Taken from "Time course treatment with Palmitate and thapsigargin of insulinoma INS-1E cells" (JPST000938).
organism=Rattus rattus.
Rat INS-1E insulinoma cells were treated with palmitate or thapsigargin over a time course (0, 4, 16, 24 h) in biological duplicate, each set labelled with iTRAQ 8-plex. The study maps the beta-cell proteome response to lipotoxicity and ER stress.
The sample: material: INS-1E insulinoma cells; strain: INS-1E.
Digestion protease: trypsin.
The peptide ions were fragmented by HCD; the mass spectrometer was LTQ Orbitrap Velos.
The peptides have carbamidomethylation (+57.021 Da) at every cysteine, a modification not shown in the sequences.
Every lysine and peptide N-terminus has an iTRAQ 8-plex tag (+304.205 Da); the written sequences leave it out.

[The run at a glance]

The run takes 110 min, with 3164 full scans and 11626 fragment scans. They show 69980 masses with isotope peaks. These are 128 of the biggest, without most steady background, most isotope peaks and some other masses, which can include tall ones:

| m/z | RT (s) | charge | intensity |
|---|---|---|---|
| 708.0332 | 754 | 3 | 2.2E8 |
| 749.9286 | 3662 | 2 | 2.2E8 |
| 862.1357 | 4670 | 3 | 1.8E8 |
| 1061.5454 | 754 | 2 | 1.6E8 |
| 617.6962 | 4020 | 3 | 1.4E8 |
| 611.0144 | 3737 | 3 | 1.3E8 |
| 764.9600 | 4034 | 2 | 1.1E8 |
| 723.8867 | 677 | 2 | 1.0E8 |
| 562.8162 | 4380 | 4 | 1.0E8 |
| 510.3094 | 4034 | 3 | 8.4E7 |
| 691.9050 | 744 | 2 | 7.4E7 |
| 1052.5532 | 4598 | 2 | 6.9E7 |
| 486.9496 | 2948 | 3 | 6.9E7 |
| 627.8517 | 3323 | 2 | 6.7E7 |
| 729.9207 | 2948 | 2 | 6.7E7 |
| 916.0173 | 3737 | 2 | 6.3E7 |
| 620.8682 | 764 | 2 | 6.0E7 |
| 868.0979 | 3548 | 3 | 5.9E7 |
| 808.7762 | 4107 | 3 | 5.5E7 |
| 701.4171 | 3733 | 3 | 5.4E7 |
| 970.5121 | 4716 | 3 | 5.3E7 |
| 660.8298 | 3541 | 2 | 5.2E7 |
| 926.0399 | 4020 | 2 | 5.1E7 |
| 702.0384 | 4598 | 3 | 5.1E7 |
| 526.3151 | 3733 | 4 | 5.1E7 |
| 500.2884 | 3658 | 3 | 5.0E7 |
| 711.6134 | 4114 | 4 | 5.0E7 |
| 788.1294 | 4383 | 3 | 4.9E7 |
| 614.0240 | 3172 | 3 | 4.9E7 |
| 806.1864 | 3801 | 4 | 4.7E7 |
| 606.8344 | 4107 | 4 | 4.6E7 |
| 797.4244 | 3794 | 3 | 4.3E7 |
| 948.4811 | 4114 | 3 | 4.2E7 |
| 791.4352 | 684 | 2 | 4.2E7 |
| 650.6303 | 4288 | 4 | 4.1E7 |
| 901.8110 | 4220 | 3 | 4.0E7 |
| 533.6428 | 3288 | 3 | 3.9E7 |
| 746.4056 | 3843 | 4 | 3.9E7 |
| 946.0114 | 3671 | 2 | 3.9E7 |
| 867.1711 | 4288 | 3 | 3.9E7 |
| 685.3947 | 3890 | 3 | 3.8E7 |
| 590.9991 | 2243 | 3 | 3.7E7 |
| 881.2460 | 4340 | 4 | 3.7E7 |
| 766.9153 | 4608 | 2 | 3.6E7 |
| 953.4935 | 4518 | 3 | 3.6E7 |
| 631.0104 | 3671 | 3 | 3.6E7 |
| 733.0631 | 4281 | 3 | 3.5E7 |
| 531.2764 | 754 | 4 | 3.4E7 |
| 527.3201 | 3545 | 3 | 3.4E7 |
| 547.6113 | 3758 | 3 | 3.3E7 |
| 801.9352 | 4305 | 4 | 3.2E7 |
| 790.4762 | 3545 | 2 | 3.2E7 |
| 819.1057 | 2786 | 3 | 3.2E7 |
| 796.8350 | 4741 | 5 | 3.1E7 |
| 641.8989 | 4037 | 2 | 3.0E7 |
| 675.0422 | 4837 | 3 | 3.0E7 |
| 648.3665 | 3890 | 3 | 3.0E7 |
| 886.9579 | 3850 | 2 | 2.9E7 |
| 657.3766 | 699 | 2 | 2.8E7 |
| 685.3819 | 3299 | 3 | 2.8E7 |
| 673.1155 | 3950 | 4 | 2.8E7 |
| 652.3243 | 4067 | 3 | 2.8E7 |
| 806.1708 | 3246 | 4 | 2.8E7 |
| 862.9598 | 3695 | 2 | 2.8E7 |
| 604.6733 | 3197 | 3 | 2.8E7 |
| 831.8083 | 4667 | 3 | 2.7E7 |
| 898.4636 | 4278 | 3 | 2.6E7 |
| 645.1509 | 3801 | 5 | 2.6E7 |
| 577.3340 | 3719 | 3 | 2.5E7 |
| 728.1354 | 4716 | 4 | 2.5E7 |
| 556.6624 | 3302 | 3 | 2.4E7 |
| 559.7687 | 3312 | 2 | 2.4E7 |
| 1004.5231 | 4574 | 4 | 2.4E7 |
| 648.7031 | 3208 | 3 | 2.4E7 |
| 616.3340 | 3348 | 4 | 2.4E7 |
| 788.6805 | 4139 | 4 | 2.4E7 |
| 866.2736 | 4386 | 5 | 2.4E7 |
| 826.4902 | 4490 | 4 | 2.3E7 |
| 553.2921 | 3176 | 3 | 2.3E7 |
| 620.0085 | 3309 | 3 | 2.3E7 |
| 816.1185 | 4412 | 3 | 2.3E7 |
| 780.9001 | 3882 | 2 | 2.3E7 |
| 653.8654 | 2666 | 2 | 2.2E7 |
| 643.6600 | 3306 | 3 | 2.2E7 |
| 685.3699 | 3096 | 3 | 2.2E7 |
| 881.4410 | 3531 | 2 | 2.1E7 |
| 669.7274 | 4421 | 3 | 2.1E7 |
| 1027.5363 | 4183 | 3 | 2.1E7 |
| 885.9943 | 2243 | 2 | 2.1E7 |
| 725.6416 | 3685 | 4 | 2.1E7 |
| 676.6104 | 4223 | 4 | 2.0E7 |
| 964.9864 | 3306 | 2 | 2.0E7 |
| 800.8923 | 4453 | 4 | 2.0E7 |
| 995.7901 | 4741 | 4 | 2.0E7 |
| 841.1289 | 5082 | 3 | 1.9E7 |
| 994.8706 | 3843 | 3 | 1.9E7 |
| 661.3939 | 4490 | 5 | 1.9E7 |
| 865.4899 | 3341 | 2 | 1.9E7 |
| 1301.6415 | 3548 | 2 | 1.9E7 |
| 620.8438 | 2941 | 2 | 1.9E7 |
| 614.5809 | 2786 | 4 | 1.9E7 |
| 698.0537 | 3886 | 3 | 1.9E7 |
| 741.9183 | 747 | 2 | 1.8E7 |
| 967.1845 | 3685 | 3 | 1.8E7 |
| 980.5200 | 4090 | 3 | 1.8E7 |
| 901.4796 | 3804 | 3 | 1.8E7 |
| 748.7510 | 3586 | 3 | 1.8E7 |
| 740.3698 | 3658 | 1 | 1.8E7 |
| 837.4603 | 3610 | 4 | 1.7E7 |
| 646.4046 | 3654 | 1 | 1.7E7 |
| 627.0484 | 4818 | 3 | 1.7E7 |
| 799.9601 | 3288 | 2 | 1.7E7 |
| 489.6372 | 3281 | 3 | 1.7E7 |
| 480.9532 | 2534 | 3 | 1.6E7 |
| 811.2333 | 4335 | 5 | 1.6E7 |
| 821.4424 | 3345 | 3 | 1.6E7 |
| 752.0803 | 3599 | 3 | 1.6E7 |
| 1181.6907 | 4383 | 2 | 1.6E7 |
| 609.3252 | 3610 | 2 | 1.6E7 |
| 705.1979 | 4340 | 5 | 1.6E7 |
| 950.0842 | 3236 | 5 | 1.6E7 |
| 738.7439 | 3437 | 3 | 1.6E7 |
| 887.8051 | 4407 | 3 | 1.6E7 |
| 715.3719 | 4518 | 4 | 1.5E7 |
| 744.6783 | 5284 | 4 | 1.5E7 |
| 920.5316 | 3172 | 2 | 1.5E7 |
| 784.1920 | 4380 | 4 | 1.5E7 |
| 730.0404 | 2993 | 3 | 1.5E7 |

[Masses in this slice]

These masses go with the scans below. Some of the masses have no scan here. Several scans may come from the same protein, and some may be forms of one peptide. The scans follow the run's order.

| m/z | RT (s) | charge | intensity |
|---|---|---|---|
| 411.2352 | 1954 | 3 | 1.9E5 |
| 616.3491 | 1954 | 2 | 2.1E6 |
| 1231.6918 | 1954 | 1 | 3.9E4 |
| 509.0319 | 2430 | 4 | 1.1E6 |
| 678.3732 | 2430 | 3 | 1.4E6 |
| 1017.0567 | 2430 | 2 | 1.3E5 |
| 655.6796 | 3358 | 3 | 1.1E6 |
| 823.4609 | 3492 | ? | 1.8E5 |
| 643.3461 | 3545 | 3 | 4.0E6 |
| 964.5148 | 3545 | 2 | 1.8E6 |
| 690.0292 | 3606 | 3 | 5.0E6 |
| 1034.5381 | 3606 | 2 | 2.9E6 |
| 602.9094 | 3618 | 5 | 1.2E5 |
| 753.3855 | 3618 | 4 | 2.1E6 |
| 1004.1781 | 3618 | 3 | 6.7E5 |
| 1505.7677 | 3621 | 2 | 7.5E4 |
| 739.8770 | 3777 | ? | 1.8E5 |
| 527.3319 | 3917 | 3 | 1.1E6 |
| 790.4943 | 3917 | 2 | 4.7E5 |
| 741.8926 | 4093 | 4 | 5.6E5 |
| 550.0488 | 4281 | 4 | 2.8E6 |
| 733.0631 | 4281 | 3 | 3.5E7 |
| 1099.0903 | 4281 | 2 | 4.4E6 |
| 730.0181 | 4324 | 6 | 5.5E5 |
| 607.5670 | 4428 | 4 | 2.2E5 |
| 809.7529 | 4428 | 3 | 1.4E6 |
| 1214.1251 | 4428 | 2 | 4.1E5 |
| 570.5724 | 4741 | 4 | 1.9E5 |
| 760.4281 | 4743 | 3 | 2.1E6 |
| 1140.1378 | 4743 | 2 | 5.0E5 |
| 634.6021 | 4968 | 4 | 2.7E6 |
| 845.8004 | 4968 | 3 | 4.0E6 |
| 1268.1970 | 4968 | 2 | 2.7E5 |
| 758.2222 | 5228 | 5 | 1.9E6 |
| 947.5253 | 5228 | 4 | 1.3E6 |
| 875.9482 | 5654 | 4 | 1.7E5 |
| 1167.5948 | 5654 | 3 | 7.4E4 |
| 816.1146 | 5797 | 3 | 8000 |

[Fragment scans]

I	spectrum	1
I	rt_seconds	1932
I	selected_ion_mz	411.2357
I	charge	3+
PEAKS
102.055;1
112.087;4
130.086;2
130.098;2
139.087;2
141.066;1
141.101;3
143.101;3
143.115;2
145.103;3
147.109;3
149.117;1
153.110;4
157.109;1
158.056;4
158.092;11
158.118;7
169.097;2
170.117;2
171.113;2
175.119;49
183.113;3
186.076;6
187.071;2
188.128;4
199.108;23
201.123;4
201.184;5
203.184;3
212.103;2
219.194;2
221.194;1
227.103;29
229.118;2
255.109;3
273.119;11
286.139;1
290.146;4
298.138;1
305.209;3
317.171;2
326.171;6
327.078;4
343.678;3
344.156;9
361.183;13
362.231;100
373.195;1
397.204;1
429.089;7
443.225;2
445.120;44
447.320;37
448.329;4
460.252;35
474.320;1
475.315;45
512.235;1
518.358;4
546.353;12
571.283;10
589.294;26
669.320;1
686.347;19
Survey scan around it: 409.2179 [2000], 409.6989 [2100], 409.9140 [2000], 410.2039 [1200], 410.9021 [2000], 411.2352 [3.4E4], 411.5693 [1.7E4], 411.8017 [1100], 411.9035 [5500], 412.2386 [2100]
Interpreted peaks: y1 +R 175.119, y2 +D 290.146, y3 +A 361.183, y4 +V 460.252, y5 +E 589.294, y6 +P 686.347, y6^2 343.678, b1 +G 362.231, b2 +L 475.315, b3 +A 546.353, y1-H2O 157.109, y1-NH3 158.092, y2-NH3 273.119, y3-NH3 344.156, y4-NH3 443.225, y5-H2O 571.283, y6-NH3 669.320, a2 447.320, a3 518.358, int AP-CO 141.101, int VA-CO 143.115, int AP 169.097, int VA 171.113, int AD 187.071, int PE-CO 199.108, int EV-CO 201.123, int PE 227.103, int EV 229.118, int VAD 286.139, int APE 298.138, int PEV 326.171, int APEV 397.204, int PEVAD 512.235, immonium E 102.055, immonium R-NH3 112.087, cleaved tag 305.209, a2 isotope 448.329
Leading candidate: GLAPEVADR 99%

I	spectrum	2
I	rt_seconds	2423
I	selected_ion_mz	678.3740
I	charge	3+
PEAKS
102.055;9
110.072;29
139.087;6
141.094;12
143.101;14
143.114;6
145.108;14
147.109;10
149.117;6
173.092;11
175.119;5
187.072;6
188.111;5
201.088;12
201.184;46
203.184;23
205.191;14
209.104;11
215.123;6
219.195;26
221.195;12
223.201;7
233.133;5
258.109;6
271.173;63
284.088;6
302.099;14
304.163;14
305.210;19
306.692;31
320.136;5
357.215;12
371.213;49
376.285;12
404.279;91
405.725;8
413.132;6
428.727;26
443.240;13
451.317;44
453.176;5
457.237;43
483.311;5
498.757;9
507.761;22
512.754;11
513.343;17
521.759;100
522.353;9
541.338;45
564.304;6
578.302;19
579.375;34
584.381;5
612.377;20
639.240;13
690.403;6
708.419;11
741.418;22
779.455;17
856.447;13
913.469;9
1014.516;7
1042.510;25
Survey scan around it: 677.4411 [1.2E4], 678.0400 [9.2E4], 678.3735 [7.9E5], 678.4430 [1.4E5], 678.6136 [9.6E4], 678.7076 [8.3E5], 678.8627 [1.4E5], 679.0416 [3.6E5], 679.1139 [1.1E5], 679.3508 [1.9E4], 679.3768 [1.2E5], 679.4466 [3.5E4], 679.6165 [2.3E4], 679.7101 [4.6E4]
Interpreted peaks: y1 +K 451.317, y2 +A 522.353, y3 +G 579.375, y4 +E 708.419, y5 +A 779.455, b1 +V 404.279, b2 +H 541.338, b2^2 271.173, b3 +A 612.377, b3^2 306.692, b4 +E 741.418, b4^2 371.213, b5 +N[Deamidated] 856.447, b5^2 428.727, b6 +G 913.469, b6^2 457.237, b7 +E 1042.510, b7^2 521.759, b8^2 +L 578.302, y4-H2O 690.403, b7-H2O^2 512.754, a1 376.285, a2 513.343, a3 584.381, a7 1014.516, int AE-CO 173.092, int GE 187.072, int AE 201.088, int HA 209.104, int AEG 258.109, int EN[Deamidated]G-H2O 284.088, int EN[Deamidated]G 302.099, int HAEN[Deamidated] 453.176, immonium E 102.055, immonium H 110.072, cleaved tag 305.210
Leading candidate: VHAEN[Deamidated]GELVAEGAK 90%

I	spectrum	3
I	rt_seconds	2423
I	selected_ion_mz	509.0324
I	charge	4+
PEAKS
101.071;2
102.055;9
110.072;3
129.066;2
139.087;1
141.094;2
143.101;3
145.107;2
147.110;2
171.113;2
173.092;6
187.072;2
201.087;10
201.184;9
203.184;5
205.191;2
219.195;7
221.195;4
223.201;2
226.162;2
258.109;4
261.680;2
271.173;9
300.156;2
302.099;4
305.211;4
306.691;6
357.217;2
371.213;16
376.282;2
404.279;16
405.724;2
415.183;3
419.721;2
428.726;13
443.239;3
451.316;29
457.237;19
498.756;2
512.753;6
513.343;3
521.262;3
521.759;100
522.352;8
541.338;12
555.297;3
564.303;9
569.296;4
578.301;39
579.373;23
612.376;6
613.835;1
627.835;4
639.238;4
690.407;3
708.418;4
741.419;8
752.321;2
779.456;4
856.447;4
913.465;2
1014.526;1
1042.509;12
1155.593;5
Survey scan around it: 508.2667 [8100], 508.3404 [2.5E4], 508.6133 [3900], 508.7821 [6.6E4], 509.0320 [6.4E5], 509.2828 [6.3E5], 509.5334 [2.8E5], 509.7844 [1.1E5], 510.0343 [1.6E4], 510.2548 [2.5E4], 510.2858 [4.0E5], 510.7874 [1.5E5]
The same neutral mass as scan 2, in a different charge state and at about the same time. The peaks in common include that scan's b7, b7^2, b8^2, y1, y2, y3, y4 and y5.
Interpreted peaks: y1 +K 451.316, y1^2 226.162, y2 +A 522.352, y2^2 261.680, y3 +G 579.373, y4 +E 708.418, y5 +A 779.456, b1 +V 404.279, b2 +H 541.338, b2^2 271.173, b3 +A 612.376, b3^2 306.691, b4 +E 741.419, b4^2 371.213, b5 +N[Deamidated] 856.447, b5^2 428.726, b6 +G 913.465, b6^2 457.237, b7 +E 1042.509, b7^2 521.759, b8 +L 1155.593, b8^2 578.301, b9^2 +V 627.835, y4-H2O 690.407, b5-H2O^2 419.721, b7-H2O^2 512.753, b8-H2O^2 569.296, a1 376.282, a2 513.343, a7 1014.526, int GA-CO 101.071, int GA 129.066, int VA 171.113, int AE-CO 173.092, int GE 187.072, int AE 201.087, int AEG 258.109, int GEL 300.156, int EN[Deamidated]G 302.099, int N[Deamidated]GEL 415.183, immonium E 102.055, immonium H 110.072, cleaved tag 305.211
Leading candidate: VHAEN[Deamidated]GELVAEGAK 99%

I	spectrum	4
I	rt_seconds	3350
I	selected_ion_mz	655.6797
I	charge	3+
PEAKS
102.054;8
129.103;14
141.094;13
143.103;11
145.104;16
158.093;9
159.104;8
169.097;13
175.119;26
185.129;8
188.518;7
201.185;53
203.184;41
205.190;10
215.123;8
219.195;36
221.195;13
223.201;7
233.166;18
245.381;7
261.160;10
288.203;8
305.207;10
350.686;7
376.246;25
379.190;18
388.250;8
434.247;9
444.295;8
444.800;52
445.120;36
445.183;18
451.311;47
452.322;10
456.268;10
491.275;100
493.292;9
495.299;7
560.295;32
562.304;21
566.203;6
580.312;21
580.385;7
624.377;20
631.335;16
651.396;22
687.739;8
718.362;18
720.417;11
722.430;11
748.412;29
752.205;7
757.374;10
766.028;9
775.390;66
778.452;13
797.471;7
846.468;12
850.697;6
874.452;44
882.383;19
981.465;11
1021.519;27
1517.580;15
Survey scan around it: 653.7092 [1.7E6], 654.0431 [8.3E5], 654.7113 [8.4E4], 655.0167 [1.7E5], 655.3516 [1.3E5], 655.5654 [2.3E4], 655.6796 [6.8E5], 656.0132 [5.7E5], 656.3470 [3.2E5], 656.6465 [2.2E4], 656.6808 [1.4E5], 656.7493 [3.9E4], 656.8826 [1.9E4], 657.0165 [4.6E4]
Interpreted peaks: nothing assigned
Leading candidate: no confident match

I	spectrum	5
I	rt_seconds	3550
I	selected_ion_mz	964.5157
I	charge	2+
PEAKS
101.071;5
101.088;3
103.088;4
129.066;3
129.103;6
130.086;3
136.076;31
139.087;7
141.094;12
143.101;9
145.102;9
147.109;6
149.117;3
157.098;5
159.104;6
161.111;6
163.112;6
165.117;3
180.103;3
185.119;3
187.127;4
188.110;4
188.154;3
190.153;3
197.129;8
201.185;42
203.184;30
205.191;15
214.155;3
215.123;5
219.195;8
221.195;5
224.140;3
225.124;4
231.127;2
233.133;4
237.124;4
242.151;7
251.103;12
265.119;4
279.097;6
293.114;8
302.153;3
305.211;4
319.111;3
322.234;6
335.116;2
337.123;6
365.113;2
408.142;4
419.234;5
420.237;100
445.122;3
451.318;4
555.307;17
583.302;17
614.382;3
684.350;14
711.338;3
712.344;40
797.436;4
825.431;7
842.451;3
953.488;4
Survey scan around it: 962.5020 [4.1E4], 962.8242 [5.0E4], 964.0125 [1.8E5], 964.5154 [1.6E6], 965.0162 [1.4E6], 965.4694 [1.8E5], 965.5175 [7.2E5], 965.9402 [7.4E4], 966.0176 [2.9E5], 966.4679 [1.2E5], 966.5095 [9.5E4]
Interpreted peaks: y1 +K 451.318, y2 +Y 614.382, b1 +D 420.237, b2 +Y 583.302, b3 +E 712.344, b4 +L 825.431, b5 +Q 953.488, a2 555.307, a3 684.350, a4 797.436, int LQ-CO 214.155, int TY-CO 237.124, int LQ 242.151, int TY 265.119, int YE 293.114, immonium Q 101.071, immonium Y 136.076, cleaved tag 305.211
Leading candidate: DYELQLM[Oxidation]TYK 99%

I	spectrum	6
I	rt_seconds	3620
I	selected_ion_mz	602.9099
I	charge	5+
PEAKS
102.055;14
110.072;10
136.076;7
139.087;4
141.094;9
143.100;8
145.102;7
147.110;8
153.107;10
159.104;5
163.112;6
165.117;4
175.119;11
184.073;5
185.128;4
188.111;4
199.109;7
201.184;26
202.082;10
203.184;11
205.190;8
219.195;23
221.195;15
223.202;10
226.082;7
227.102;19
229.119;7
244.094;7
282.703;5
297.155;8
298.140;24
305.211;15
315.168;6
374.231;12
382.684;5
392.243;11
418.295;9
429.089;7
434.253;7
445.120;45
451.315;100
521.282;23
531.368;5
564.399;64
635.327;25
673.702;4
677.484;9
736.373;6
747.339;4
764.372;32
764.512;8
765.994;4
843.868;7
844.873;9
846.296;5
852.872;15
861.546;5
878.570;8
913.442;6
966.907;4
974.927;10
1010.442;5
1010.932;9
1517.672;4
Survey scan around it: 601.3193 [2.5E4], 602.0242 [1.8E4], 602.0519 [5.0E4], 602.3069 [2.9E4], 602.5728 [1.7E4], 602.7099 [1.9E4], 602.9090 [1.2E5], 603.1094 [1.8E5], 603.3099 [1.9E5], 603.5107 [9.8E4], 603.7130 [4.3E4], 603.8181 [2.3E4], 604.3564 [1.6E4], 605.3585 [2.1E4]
Interpreted peaks: y1 +K 451.315, y2 +L 564.399, y2^2 282.703, y3 +L 677.484, y4 +S 764.512, b1 +S 392.243, b2 +E 521.282, b3 +N 635.327, b4 +E 764.372, b16^2 974.927, b17^2 +A 1010.442, b4-NH3 747.339, b14-H2O^2 852.872, a4 736.373, int NS-H2O 184.073, int AL 185.128, int PE-CO 199.109, int NS 202.082, int EN-H2O 226.082, int PE 227.102, int LD 229.119, int EN 244.094, int LNS-H2O 297.155, int PEA 298.140, int LNS 315.168, immonium E 102.055, immonium H 110.072, cleaved tag 305.211, b17^2 isotope 1010.932
Leading candidate: SENELDGM[Oxidation]HTGGSSPEALNSLLK 99%

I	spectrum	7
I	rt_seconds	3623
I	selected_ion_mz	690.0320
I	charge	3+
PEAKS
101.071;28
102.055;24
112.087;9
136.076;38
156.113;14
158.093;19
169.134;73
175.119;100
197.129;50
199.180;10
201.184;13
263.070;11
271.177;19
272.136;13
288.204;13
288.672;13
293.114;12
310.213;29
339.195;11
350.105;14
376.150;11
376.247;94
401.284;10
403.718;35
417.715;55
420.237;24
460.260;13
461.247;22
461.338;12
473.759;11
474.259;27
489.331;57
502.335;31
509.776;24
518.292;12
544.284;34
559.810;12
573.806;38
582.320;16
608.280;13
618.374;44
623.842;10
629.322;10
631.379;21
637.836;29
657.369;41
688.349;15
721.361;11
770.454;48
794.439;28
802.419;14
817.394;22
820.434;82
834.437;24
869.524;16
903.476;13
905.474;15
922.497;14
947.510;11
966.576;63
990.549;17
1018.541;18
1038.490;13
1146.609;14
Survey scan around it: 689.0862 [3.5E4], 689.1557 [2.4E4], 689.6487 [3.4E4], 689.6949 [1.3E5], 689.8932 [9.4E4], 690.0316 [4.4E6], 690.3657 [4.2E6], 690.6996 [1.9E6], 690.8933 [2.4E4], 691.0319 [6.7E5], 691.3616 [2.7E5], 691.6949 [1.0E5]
Interpreted peaks: y1 +R 175.119, y2 +L 288.204, y3 +I 401.284, y4 +T 502.335, y5 +E 631.379, y6 +Y 794.439, y7 +Q 922.497, b1 +D 420.237, b2^2 +R 288.672, b4 +EE 834.437, b4^2 417.715, b5 +L 947.510, b5^2 474.259, b6 +A 1018.541, b6^2 509.776, b7 +Q 1146.609, b7^2 573.806, b8^2 +Q 637.836, y1-NH3 158.093, y2-NH3 271.177, y7-NH3 905.474, b3-NH3 688.349, b4-NH3 817.394, b8-NH3^2 629.322, a6 990.549, immonium Q 101.071, immonium E 102.055, immonium R-NH3 112.087, immonium Y 136.076
Leading candidate: DREELAQQYETILR 90%

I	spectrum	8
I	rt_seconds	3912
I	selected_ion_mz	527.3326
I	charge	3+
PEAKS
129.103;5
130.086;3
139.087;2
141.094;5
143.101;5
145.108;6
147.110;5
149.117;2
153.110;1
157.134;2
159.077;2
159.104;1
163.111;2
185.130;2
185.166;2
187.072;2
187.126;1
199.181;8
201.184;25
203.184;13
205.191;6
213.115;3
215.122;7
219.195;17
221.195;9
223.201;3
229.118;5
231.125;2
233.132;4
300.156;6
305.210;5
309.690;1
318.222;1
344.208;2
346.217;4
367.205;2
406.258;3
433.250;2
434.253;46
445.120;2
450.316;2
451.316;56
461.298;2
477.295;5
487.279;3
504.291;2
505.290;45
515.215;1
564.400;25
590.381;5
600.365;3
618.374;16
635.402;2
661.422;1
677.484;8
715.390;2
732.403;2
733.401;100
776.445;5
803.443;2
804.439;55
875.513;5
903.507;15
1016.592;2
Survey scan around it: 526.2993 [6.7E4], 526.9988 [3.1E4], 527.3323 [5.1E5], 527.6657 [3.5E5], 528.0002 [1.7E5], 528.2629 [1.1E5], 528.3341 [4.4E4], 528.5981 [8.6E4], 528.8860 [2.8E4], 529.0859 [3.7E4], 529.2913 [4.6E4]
Interpreted peaks: y1 +K 451.316, y2 +I 564.400, y3 +L 677.484, b1 +E 434.253, b2 +A 505.290, b3 +L 618.374, b4 +D 733.401, b5 +A 804.439, b6 +V 903.507, b7 +L 1016.592, b2-H2O 487.279, b3-H2O 600.365, b4-H2O 715.390, a1 406.258, a2 477.295, a3 590.381, a5 776.445, a6 875.513, int AL-CO 157.134, int DA-CO 159.077, int AL 185.130, int DA 187.072, int LD 229.118, int ALD 300.156, cleaved tag 305.210
Leading candidate: EALDAVLIK 99%

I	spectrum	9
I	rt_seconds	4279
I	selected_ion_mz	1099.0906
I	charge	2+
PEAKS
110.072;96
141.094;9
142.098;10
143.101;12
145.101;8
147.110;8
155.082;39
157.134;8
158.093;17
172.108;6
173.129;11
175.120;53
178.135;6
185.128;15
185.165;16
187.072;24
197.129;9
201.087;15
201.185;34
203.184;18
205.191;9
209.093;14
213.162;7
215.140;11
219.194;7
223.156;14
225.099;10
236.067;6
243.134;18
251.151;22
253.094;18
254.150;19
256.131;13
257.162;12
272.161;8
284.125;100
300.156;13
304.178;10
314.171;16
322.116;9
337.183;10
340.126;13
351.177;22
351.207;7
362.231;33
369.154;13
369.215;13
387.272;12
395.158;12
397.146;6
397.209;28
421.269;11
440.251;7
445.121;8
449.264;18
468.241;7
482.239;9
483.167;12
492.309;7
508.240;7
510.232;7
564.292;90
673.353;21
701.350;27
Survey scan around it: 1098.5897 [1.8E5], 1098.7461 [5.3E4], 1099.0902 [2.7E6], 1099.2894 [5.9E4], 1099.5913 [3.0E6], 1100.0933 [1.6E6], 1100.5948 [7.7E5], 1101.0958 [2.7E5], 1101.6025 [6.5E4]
Interpreted peaks: y1 +R 175.120, y3 +LV 387.272, b1 +G 362.231, b2 +S 449.264, b3 +D 564.292, b4 +H 701.350, y1-NH3 158.093, y2-NH3 257.162, a2 421.269, a4 673.353, int LAS-H2O 254.150, int LAS 272.161, int EPG 284.125, int GEL 300.156, int ELA 314.171, int SDH-H2O 322.116, int SDH 340.126, int LEPG 397.209, int PGELA 468.241, immonium H 110.072
Leading candidate: GSDHLASLEPGELAELVR 90%

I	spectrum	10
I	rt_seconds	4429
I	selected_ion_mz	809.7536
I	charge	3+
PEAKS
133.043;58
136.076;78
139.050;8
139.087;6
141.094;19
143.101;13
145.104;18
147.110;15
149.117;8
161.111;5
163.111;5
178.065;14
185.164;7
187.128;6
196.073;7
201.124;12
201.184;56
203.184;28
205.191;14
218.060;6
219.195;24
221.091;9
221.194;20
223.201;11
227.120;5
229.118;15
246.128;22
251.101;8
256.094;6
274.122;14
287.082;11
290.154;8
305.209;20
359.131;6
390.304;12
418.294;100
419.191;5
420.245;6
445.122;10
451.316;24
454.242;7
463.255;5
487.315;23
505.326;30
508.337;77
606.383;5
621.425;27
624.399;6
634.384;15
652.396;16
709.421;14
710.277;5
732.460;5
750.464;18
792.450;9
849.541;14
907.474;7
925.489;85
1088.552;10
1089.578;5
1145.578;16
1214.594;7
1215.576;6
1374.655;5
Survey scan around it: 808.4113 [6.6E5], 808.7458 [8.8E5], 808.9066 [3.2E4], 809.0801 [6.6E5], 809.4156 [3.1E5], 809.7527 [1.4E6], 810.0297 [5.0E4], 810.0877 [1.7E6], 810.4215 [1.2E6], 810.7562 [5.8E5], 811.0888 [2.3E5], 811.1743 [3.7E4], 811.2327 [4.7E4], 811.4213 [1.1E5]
Interpreted peaks: y1 +K 451.316, y2 +G 508.337, y3 +L 621.425, y4 +E 750.464, y5 +V 849.541, b1 +I 418.294, b2 +S 505.326, b3 +F 652.396, b4 +G 709.421, b6 +TD 925.489, b7 +Y 1088.552, b8 +G 1145.578, y4-H2O 732.460, b2-H2O 487.315, b3-H2O 634.384, b5-H2O 792.450, b6-H2O 907.474, a1 390.304, a3 624.399, int VE-CO 201.124, int GC 218.060, int YG 221.091, int VE 229.118, int CI-CO 246.128, int CI 274.122, immonium C(cam) 133.043, immonium Y 136.076, cleaved tag 305.209
Leading candidate: ISFGTDYGCCIVELGK 99%

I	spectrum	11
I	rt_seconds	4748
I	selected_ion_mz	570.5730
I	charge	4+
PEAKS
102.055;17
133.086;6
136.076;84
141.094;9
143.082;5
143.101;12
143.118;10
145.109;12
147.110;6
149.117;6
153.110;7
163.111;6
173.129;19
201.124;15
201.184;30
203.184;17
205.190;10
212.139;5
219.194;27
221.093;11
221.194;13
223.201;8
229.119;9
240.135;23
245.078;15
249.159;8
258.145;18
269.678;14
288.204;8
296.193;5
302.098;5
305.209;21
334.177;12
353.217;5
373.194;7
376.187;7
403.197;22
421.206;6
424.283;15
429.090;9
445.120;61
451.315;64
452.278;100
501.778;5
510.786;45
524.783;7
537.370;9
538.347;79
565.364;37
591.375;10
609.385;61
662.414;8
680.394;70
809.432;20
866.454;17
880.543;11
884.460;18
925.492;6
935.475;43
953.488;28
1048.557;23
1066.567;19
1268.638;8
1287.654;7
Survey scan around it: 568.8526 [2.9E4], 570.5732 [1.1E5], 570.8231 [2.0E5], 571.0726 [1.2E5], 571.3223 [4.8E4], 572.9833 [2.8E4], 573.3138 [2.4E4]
Interpreted peaks: y1 +K 451.315, y2 +S 538.347, y2^2 269.678, y3 +A 609.385, y6 +SIA 880.543, b1 +F 452.278, b2 +L 565.364, b3 +D 680.394, b4 +E 809.432, b5 +G 866.454, b6 +S 953.488, b7 +L 1066.567, y3-H2O 591.375, y3-H2O^2 296.193, y4-H2O 662.414, b6-H2O 935.475, b7-H2O 1048.557, b9-H2O 1268.638, a1 424.283, a2 537.370, a6 925.492, int AA 143.082, int SL-CO 173.129, int SL 201.124, int YG 221.093, int LD 229.119, int GSL-H2O 240.135, int DE 245.078, int GSL 258.145, int DEG 302.098, int LYG 334.177, int GSLY 421.206, immonium E 102.055, immonium Y 136.076, cleaved tag 305.209
Leading candidate: FLDEGSLYGLSIAASK 99%

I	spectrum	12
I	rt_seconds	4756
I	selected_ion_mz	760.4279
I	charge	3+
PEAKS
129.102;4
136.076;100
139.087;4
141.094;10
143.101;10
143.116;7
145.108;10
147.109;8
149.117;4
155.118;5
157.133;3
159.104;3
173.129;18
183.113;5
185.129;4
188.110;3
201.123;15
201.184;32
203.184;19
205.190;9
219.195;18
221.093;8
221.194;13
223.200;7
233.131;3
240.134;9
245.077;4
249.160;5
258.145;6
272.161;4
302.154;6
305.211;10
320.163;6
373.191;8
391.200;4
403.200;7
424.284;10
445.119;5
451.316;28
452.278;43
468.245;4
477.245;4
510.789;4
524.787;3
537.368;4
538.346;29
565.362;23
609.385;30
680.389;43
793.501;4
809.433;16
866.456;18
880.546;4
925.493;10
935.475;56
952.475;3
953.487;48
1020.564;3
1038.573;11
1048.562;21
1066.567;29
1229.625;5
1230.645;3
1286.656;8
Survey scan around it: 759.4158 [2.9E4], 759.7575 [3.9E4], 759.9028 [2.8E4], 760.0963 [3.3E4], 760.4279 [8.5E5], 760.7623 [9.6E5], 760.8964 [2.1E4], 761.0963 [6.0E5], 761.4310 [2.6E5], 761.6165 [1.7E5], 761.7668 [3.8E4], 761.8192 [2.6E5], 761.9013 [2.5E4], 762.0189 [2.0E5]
Same neutral mass as scan 11, in a different charge state and at about the same time. The peaks in common include scan 11's b4, b5, b6, b7, y1, y2, y3 and y6.
Interpreted peaks: y1 +K 451.316, y2 +S 538.346, y3 +A 609.385, y5 +IA 793.501, y6 +S 880.546, b1 +F 452.278, b2 +L 565.362, b3 +D 680.389, b4 +E 809.433, b5 +G 866.456, b6 +S 953.487, b7 +L 1066.567, b8 +Y 1229.625, b9 +G 1286.656, b6-H2O 935.475, b7-H2O 1048.562, a1 424.284, a2 537.368, a6 925.493, a7 1038.573, int IA-CO 157.133, int SL-CO 173.129, int SL-H2O 183.113, int IA 185.129, int SL 201.123, int YG 221.093, int GSL-H2O 240.134, int DE 245.077, int GSL 258.145, int SIA 272.161, immonium Y 136.076, cleaved tag 305.211, b8 isotope 1230.645
Leading candidate: FLDEGSLYGLSIAASK 99%

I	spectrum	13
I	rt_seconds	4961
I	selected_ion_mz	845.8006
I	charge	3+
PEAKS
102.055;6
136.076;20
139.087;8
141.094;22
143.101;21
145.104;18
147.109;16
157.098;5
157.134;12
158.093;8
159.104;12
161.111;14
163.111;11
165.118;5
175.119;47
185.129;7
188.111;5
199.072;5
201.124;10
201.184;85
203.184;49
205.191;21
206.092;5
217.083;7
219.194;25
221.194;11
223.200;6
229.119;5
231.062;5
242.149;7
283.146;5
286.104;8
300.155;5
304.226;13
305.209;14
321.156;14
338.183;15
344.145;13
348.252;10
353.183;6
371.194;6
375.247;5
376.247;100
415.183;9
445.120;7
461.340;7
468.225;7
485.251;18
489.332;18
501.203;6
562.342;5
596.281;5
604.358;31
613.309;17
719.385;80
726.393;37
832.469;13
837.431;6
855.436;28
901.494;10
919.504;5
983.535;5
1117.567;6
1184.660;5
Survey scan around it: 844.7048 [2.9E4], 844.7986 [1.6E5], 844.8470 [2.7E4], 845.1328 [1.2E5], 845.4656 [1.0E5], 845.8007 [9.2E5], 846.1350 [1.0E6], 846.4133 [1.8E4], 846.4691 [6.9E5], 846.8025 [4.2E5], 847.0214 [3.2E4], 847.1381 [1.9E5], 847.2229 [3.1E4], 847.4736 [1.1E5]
Interpreted peaks: y1 +R 175.119, y2 +Y 338.183, y3 +F 485.251, y4 +Q 613.309, y5 +L 726.393, y6 +E 855.436, b1 +A 376.247, b2 +L 489.332, b3 +D 604.358, b4 +D 719.385, b5 +I 832.469, b6 +S 919.504, y1-NH3 158.093, y2-NH3 321.156, y3-NH3 468.225, y4-NH3 596.281, y6-H2O 837.431, b6-H2O 901.494, b8-H2O 1117.567, a1 348.252, a2 461.340, int SE-H2O 199.072, int IS 201.124, int SE 217.083, int LD 229.119, int DD 231.062, int LQ 242.149, int LDD 344.145, int ELQ-H2O 353.183, int ELQ 371.194, int KE 562.342, immonium E 102.055, immonium Y 136.076, cleaved tag 305.209
Leading candidate: ALDDISESIKELQFYR 99%

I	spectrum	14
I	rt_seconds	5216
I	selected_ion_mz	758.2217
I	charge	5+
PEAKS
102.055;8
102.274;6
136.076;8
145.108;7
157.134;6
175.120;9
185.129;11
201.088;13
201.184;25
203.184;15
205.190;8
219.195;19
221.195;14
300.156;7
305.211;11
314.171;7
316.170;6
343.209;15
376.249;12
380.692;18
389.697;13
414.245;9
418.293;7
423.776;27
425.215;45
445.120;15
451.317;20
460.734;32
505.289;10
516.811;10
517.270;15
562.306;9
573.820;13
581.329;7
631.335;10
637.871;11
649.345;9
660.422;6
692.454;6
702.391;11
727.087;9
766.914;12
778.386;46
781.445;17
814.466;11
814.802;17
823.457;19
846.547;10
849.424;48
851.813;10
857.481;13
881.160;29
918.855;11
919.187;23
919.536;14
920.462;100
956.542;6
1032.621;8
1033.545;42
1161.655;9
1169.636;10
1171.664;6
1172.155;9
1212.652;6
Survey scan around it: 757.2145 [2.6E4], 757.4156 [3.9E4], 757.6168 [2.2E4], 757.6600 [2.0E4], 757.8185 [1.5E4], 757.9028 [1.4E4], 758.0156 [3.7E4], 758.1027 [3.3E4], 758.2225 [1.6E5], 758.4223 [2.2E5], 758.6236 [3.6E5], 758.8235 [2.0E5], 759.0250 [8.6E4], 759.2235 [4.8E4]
Interpreted peaks: y1 +R 175.120, y3 +PA 343.209, y4 +A 414.245, y5 +K 846.547, y5^2 423.776, y7^2 +AD 516.811, y8 +E 1161.655, y8^2 581.329, y9^2 +I 637.871, y10^2 +E 702.391, y11^2 +E 766.914, y12^2 +L 823.457, y14^3 +TK 727.087, y15^2 +Y 1171.664, y15^3 781.445, y16^3 +V 814.466, y17^3 +E 857.481, y18^3 +A 881.160, y19^3 +L 918.855, y20^3 +L 956.542, b1 +A 376.249, b2 +E 505.289, b4 +GS 649.345, b5 +E 778.386, b6 +A 849.424, b7 +A 920.462, b8 +L 1033.545, b4-H2O 631.335, int AL-CO 157.134, int AL 185.129, int EA 201.088, int AEV 300.156, int LAE 314.171, immonium E 102.055, immonium Y 136.076, cleaved tag 305.211, y16^3 isotope 814.802, y19^3 isotope 919.187, y19^3 2nd isotope 919.536, y15^2 isotope 1172.155
Leading candidate: AEGSEAALLAEVYTKLEEIEADKAPAR 99%

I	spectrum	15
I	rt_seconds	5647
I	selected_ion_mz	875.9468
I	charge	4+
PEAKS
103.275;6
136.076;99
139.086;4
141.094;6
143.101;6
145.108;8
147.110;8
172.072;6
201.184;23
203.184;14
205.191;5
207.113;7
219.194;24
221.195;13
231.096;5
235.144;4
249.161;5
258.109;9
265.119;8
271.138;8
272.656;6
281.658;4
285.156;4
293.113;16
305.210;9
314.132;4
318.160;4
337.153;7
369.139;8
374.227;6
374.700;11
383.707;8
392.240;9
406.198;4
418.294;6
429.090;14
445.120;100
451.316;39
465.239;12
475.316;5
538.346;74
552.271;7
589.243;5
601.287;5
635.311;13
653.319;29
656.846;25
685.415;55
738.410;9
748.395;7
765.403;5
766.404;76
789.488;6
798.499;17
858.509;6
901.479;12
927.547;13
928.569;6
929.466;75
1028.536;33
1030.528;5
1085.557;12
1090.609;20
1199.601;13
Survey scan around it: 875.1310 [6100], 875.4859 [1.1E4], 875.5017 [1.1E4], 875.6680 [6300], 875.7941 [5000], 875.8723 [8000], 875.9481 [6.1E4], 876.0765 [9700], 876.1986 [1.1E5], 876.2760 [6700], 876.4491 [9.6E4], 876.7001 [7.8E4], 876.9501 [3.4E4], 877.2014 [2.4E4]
Interpreted peaks: y1 +K 451.316, y2 +S 538.346, y3 +F 685.415, y4 +L 798.499, y5 +E 927.547, y6 +Y 1090.609, b1 +S 392.240, b2 +C 552.271, b3 +T 653.319, b4 +L 766.404, b5 +Y 929.466, b6 +V 1028.536, b7 +G 1085.557, b8 +N 1199.601, b3-H2O 635.311, b4-H2O 748.395, a4 738.410, a5 901.479, int GN 172.072, int TE 231.096, int EQ 258.109, int YT 265.119, int VGN 271.138, int GNL 285.156, int YE 293.113, int IYE 406.198, immonium Y 136.076, cleaved tag 305.210
Leading candidate: SCTLYVGNLSFYTTEEQIYELFSK 99%

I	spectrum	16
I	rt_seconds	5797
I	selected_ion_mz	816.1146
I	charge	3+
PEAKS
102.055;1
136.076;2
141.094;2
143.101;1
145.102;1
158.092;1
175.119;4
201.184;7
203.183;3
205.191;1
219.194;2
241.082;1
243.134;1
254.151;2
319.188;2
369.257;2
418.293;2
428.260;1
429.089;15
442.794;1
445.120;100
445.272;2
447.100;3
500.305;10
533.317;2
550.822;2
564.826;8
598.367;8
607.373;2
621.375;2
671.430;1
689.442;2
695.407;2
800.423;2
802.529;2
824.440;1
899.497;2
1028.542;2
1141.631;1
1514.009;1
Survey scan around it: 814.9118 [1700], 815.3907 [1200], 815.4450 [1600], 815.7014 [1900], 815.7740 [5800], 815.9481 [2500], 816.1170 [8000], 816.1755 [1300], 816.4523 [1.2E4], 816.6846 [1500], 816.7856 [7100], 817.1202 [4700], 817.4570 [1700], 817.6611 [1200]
Interpreted peaks: nothing assigned
Leading candidate: none found

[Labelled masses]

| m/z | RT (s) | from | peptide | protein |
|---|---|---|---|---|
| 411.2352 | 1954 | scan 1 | GLAPEVADR | Hars1 |
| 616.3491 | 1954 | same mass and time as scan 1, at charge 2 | GLAPEVADR | Hars1 |
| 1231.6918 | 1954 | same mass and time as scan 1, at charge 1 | GLAPEVADR | Hars1 |
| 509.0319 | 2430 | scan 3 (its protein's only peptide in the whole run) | VHAEN[Deamidated]GELVAEGAK | Dpysl5 (rests on one peptide) |
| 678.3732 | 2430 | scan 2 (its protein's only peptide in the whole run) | VHAEN[Deamidated]GELVAEGAK | Dpysl5 (rests on one peptide) |
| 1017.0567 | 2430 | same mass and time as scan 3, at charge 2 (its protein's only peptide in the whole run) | VHAEN[Deamidated]GELVAEGAK | Dpysl5 (rests on one peptide) |
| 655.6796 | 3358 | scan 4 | unknown | - |
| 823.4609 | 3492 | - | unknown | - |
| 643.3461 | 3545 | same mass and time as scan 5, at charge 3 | DYELQLM[Oxidation]TYK | Macf1 |
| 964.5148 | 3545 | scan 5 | DYELQLM[Oxidation]TYK | Macf1 |
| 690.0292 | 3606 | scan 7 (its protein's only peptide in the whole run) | DREELAQQYETILR | Sv2a (rests on one peptide) |
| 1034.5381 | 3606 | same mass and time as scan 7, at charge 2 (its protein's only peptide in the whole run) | DREELAQQYETILR | Sv2a (rests on one peptide) |
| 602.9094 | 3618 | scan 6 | SENELDGM[Oxidation]HTGGSSPEALNSLLK | Macf1 |
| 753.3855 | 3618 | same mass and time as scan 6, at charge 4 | SENELDGM[Oxidation]HTGGSSPEALNSLLK | Macf1 |
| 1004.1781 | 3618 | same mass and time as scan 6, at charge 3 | SENELDGM[Oxidation]HTGGSSPEALNSLLK | Macf1 |
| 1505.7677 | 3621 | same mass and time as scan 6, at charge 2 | SENELDGM[Oxidation]HTGGSSPEALNSLLK | Macf1 |
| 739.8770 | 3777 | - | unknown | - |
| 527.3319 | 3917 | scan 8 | EALDAVLIK | Phka1 |
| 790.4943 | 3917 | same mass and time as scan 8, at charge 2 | EALDAVLIK | Phka1 |
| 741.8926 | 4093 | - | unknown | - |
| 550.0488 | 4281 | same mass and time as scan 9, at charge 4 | GSDHLASLEPGELAELVR | Nans |
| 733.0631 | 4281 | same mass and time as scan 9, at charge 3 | GSDHLASLEPGELAELVR | Nans |
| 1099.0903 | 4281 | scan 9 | GSDHLASLEPGELAELVR | Nans |
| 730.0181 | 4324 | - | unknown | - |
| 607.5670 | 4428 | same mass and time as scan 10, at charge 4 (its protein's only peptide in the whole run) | ISFGTDYGCCIVELGK | Exosc9 (rests on one peptide) |
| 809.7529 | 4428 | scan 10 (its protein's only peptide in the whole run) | ISFGTDYGCCIVELGK | Exosc9 (rests on one peptide) |
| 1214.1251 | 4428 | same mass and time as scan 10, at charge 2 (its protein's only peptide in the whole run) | ISFGTDYGCCIVELGK | Exosc9 (rests on one peptide) |
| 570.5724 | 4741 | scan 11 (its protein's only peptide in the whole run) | FLDEGSLYGLSIAASK | Utp18 (rests on one peptide) |
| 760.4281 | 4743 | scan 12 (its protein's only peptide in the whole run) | FLDEGSLYGLSIAASK | Utp18 (rests on one peptide) |
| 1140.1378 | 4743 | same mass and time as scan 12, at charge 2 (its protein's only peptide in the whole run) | FLDEGSLYGLSIAASK | Utp18 (rests on one peptide) |
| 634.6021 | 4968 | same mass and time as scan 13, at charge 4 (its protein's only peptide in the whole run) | ALDDISESIKELQFYR | Rexo2 (rests on one peptide) |
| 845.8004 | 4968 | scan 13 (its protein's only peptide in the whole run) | ALDDISESIKELQFYR | Rexo2 (rests on one peptide) |
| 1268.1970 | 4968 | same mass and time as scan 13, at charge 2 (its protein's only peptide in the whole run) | ALDDISESIKELQFYR | Rexo2 (rests on one peptide) |
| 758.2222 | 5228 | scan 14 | AEGSEAALLAEVYTKLEEIEADKAPAR | Abcf3 |
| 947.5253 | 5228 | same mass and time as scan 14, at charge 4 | AEGSEAALLAEVYTKLEEIEADKAPAR | Abcf3 |
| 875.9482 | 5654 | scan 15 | SCTLYVGNLSFYTTEEQIYELFSK | Ncbp2 |
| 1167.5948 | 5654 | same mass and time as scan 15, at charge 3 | SCTLYVGNLSFYTTEEQIYELFSK | Ncbp2 |
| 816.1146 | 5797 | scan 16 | unknown | - |

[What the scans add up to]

- Scans 5 and 6: 2 peptides of Microtubule-actin cross-linking factor 1 (Macf1, D3ZHV2, Rattus norvegicus). These scans cover residues 1349-1358 and 1834-1856 of its 5430 residues.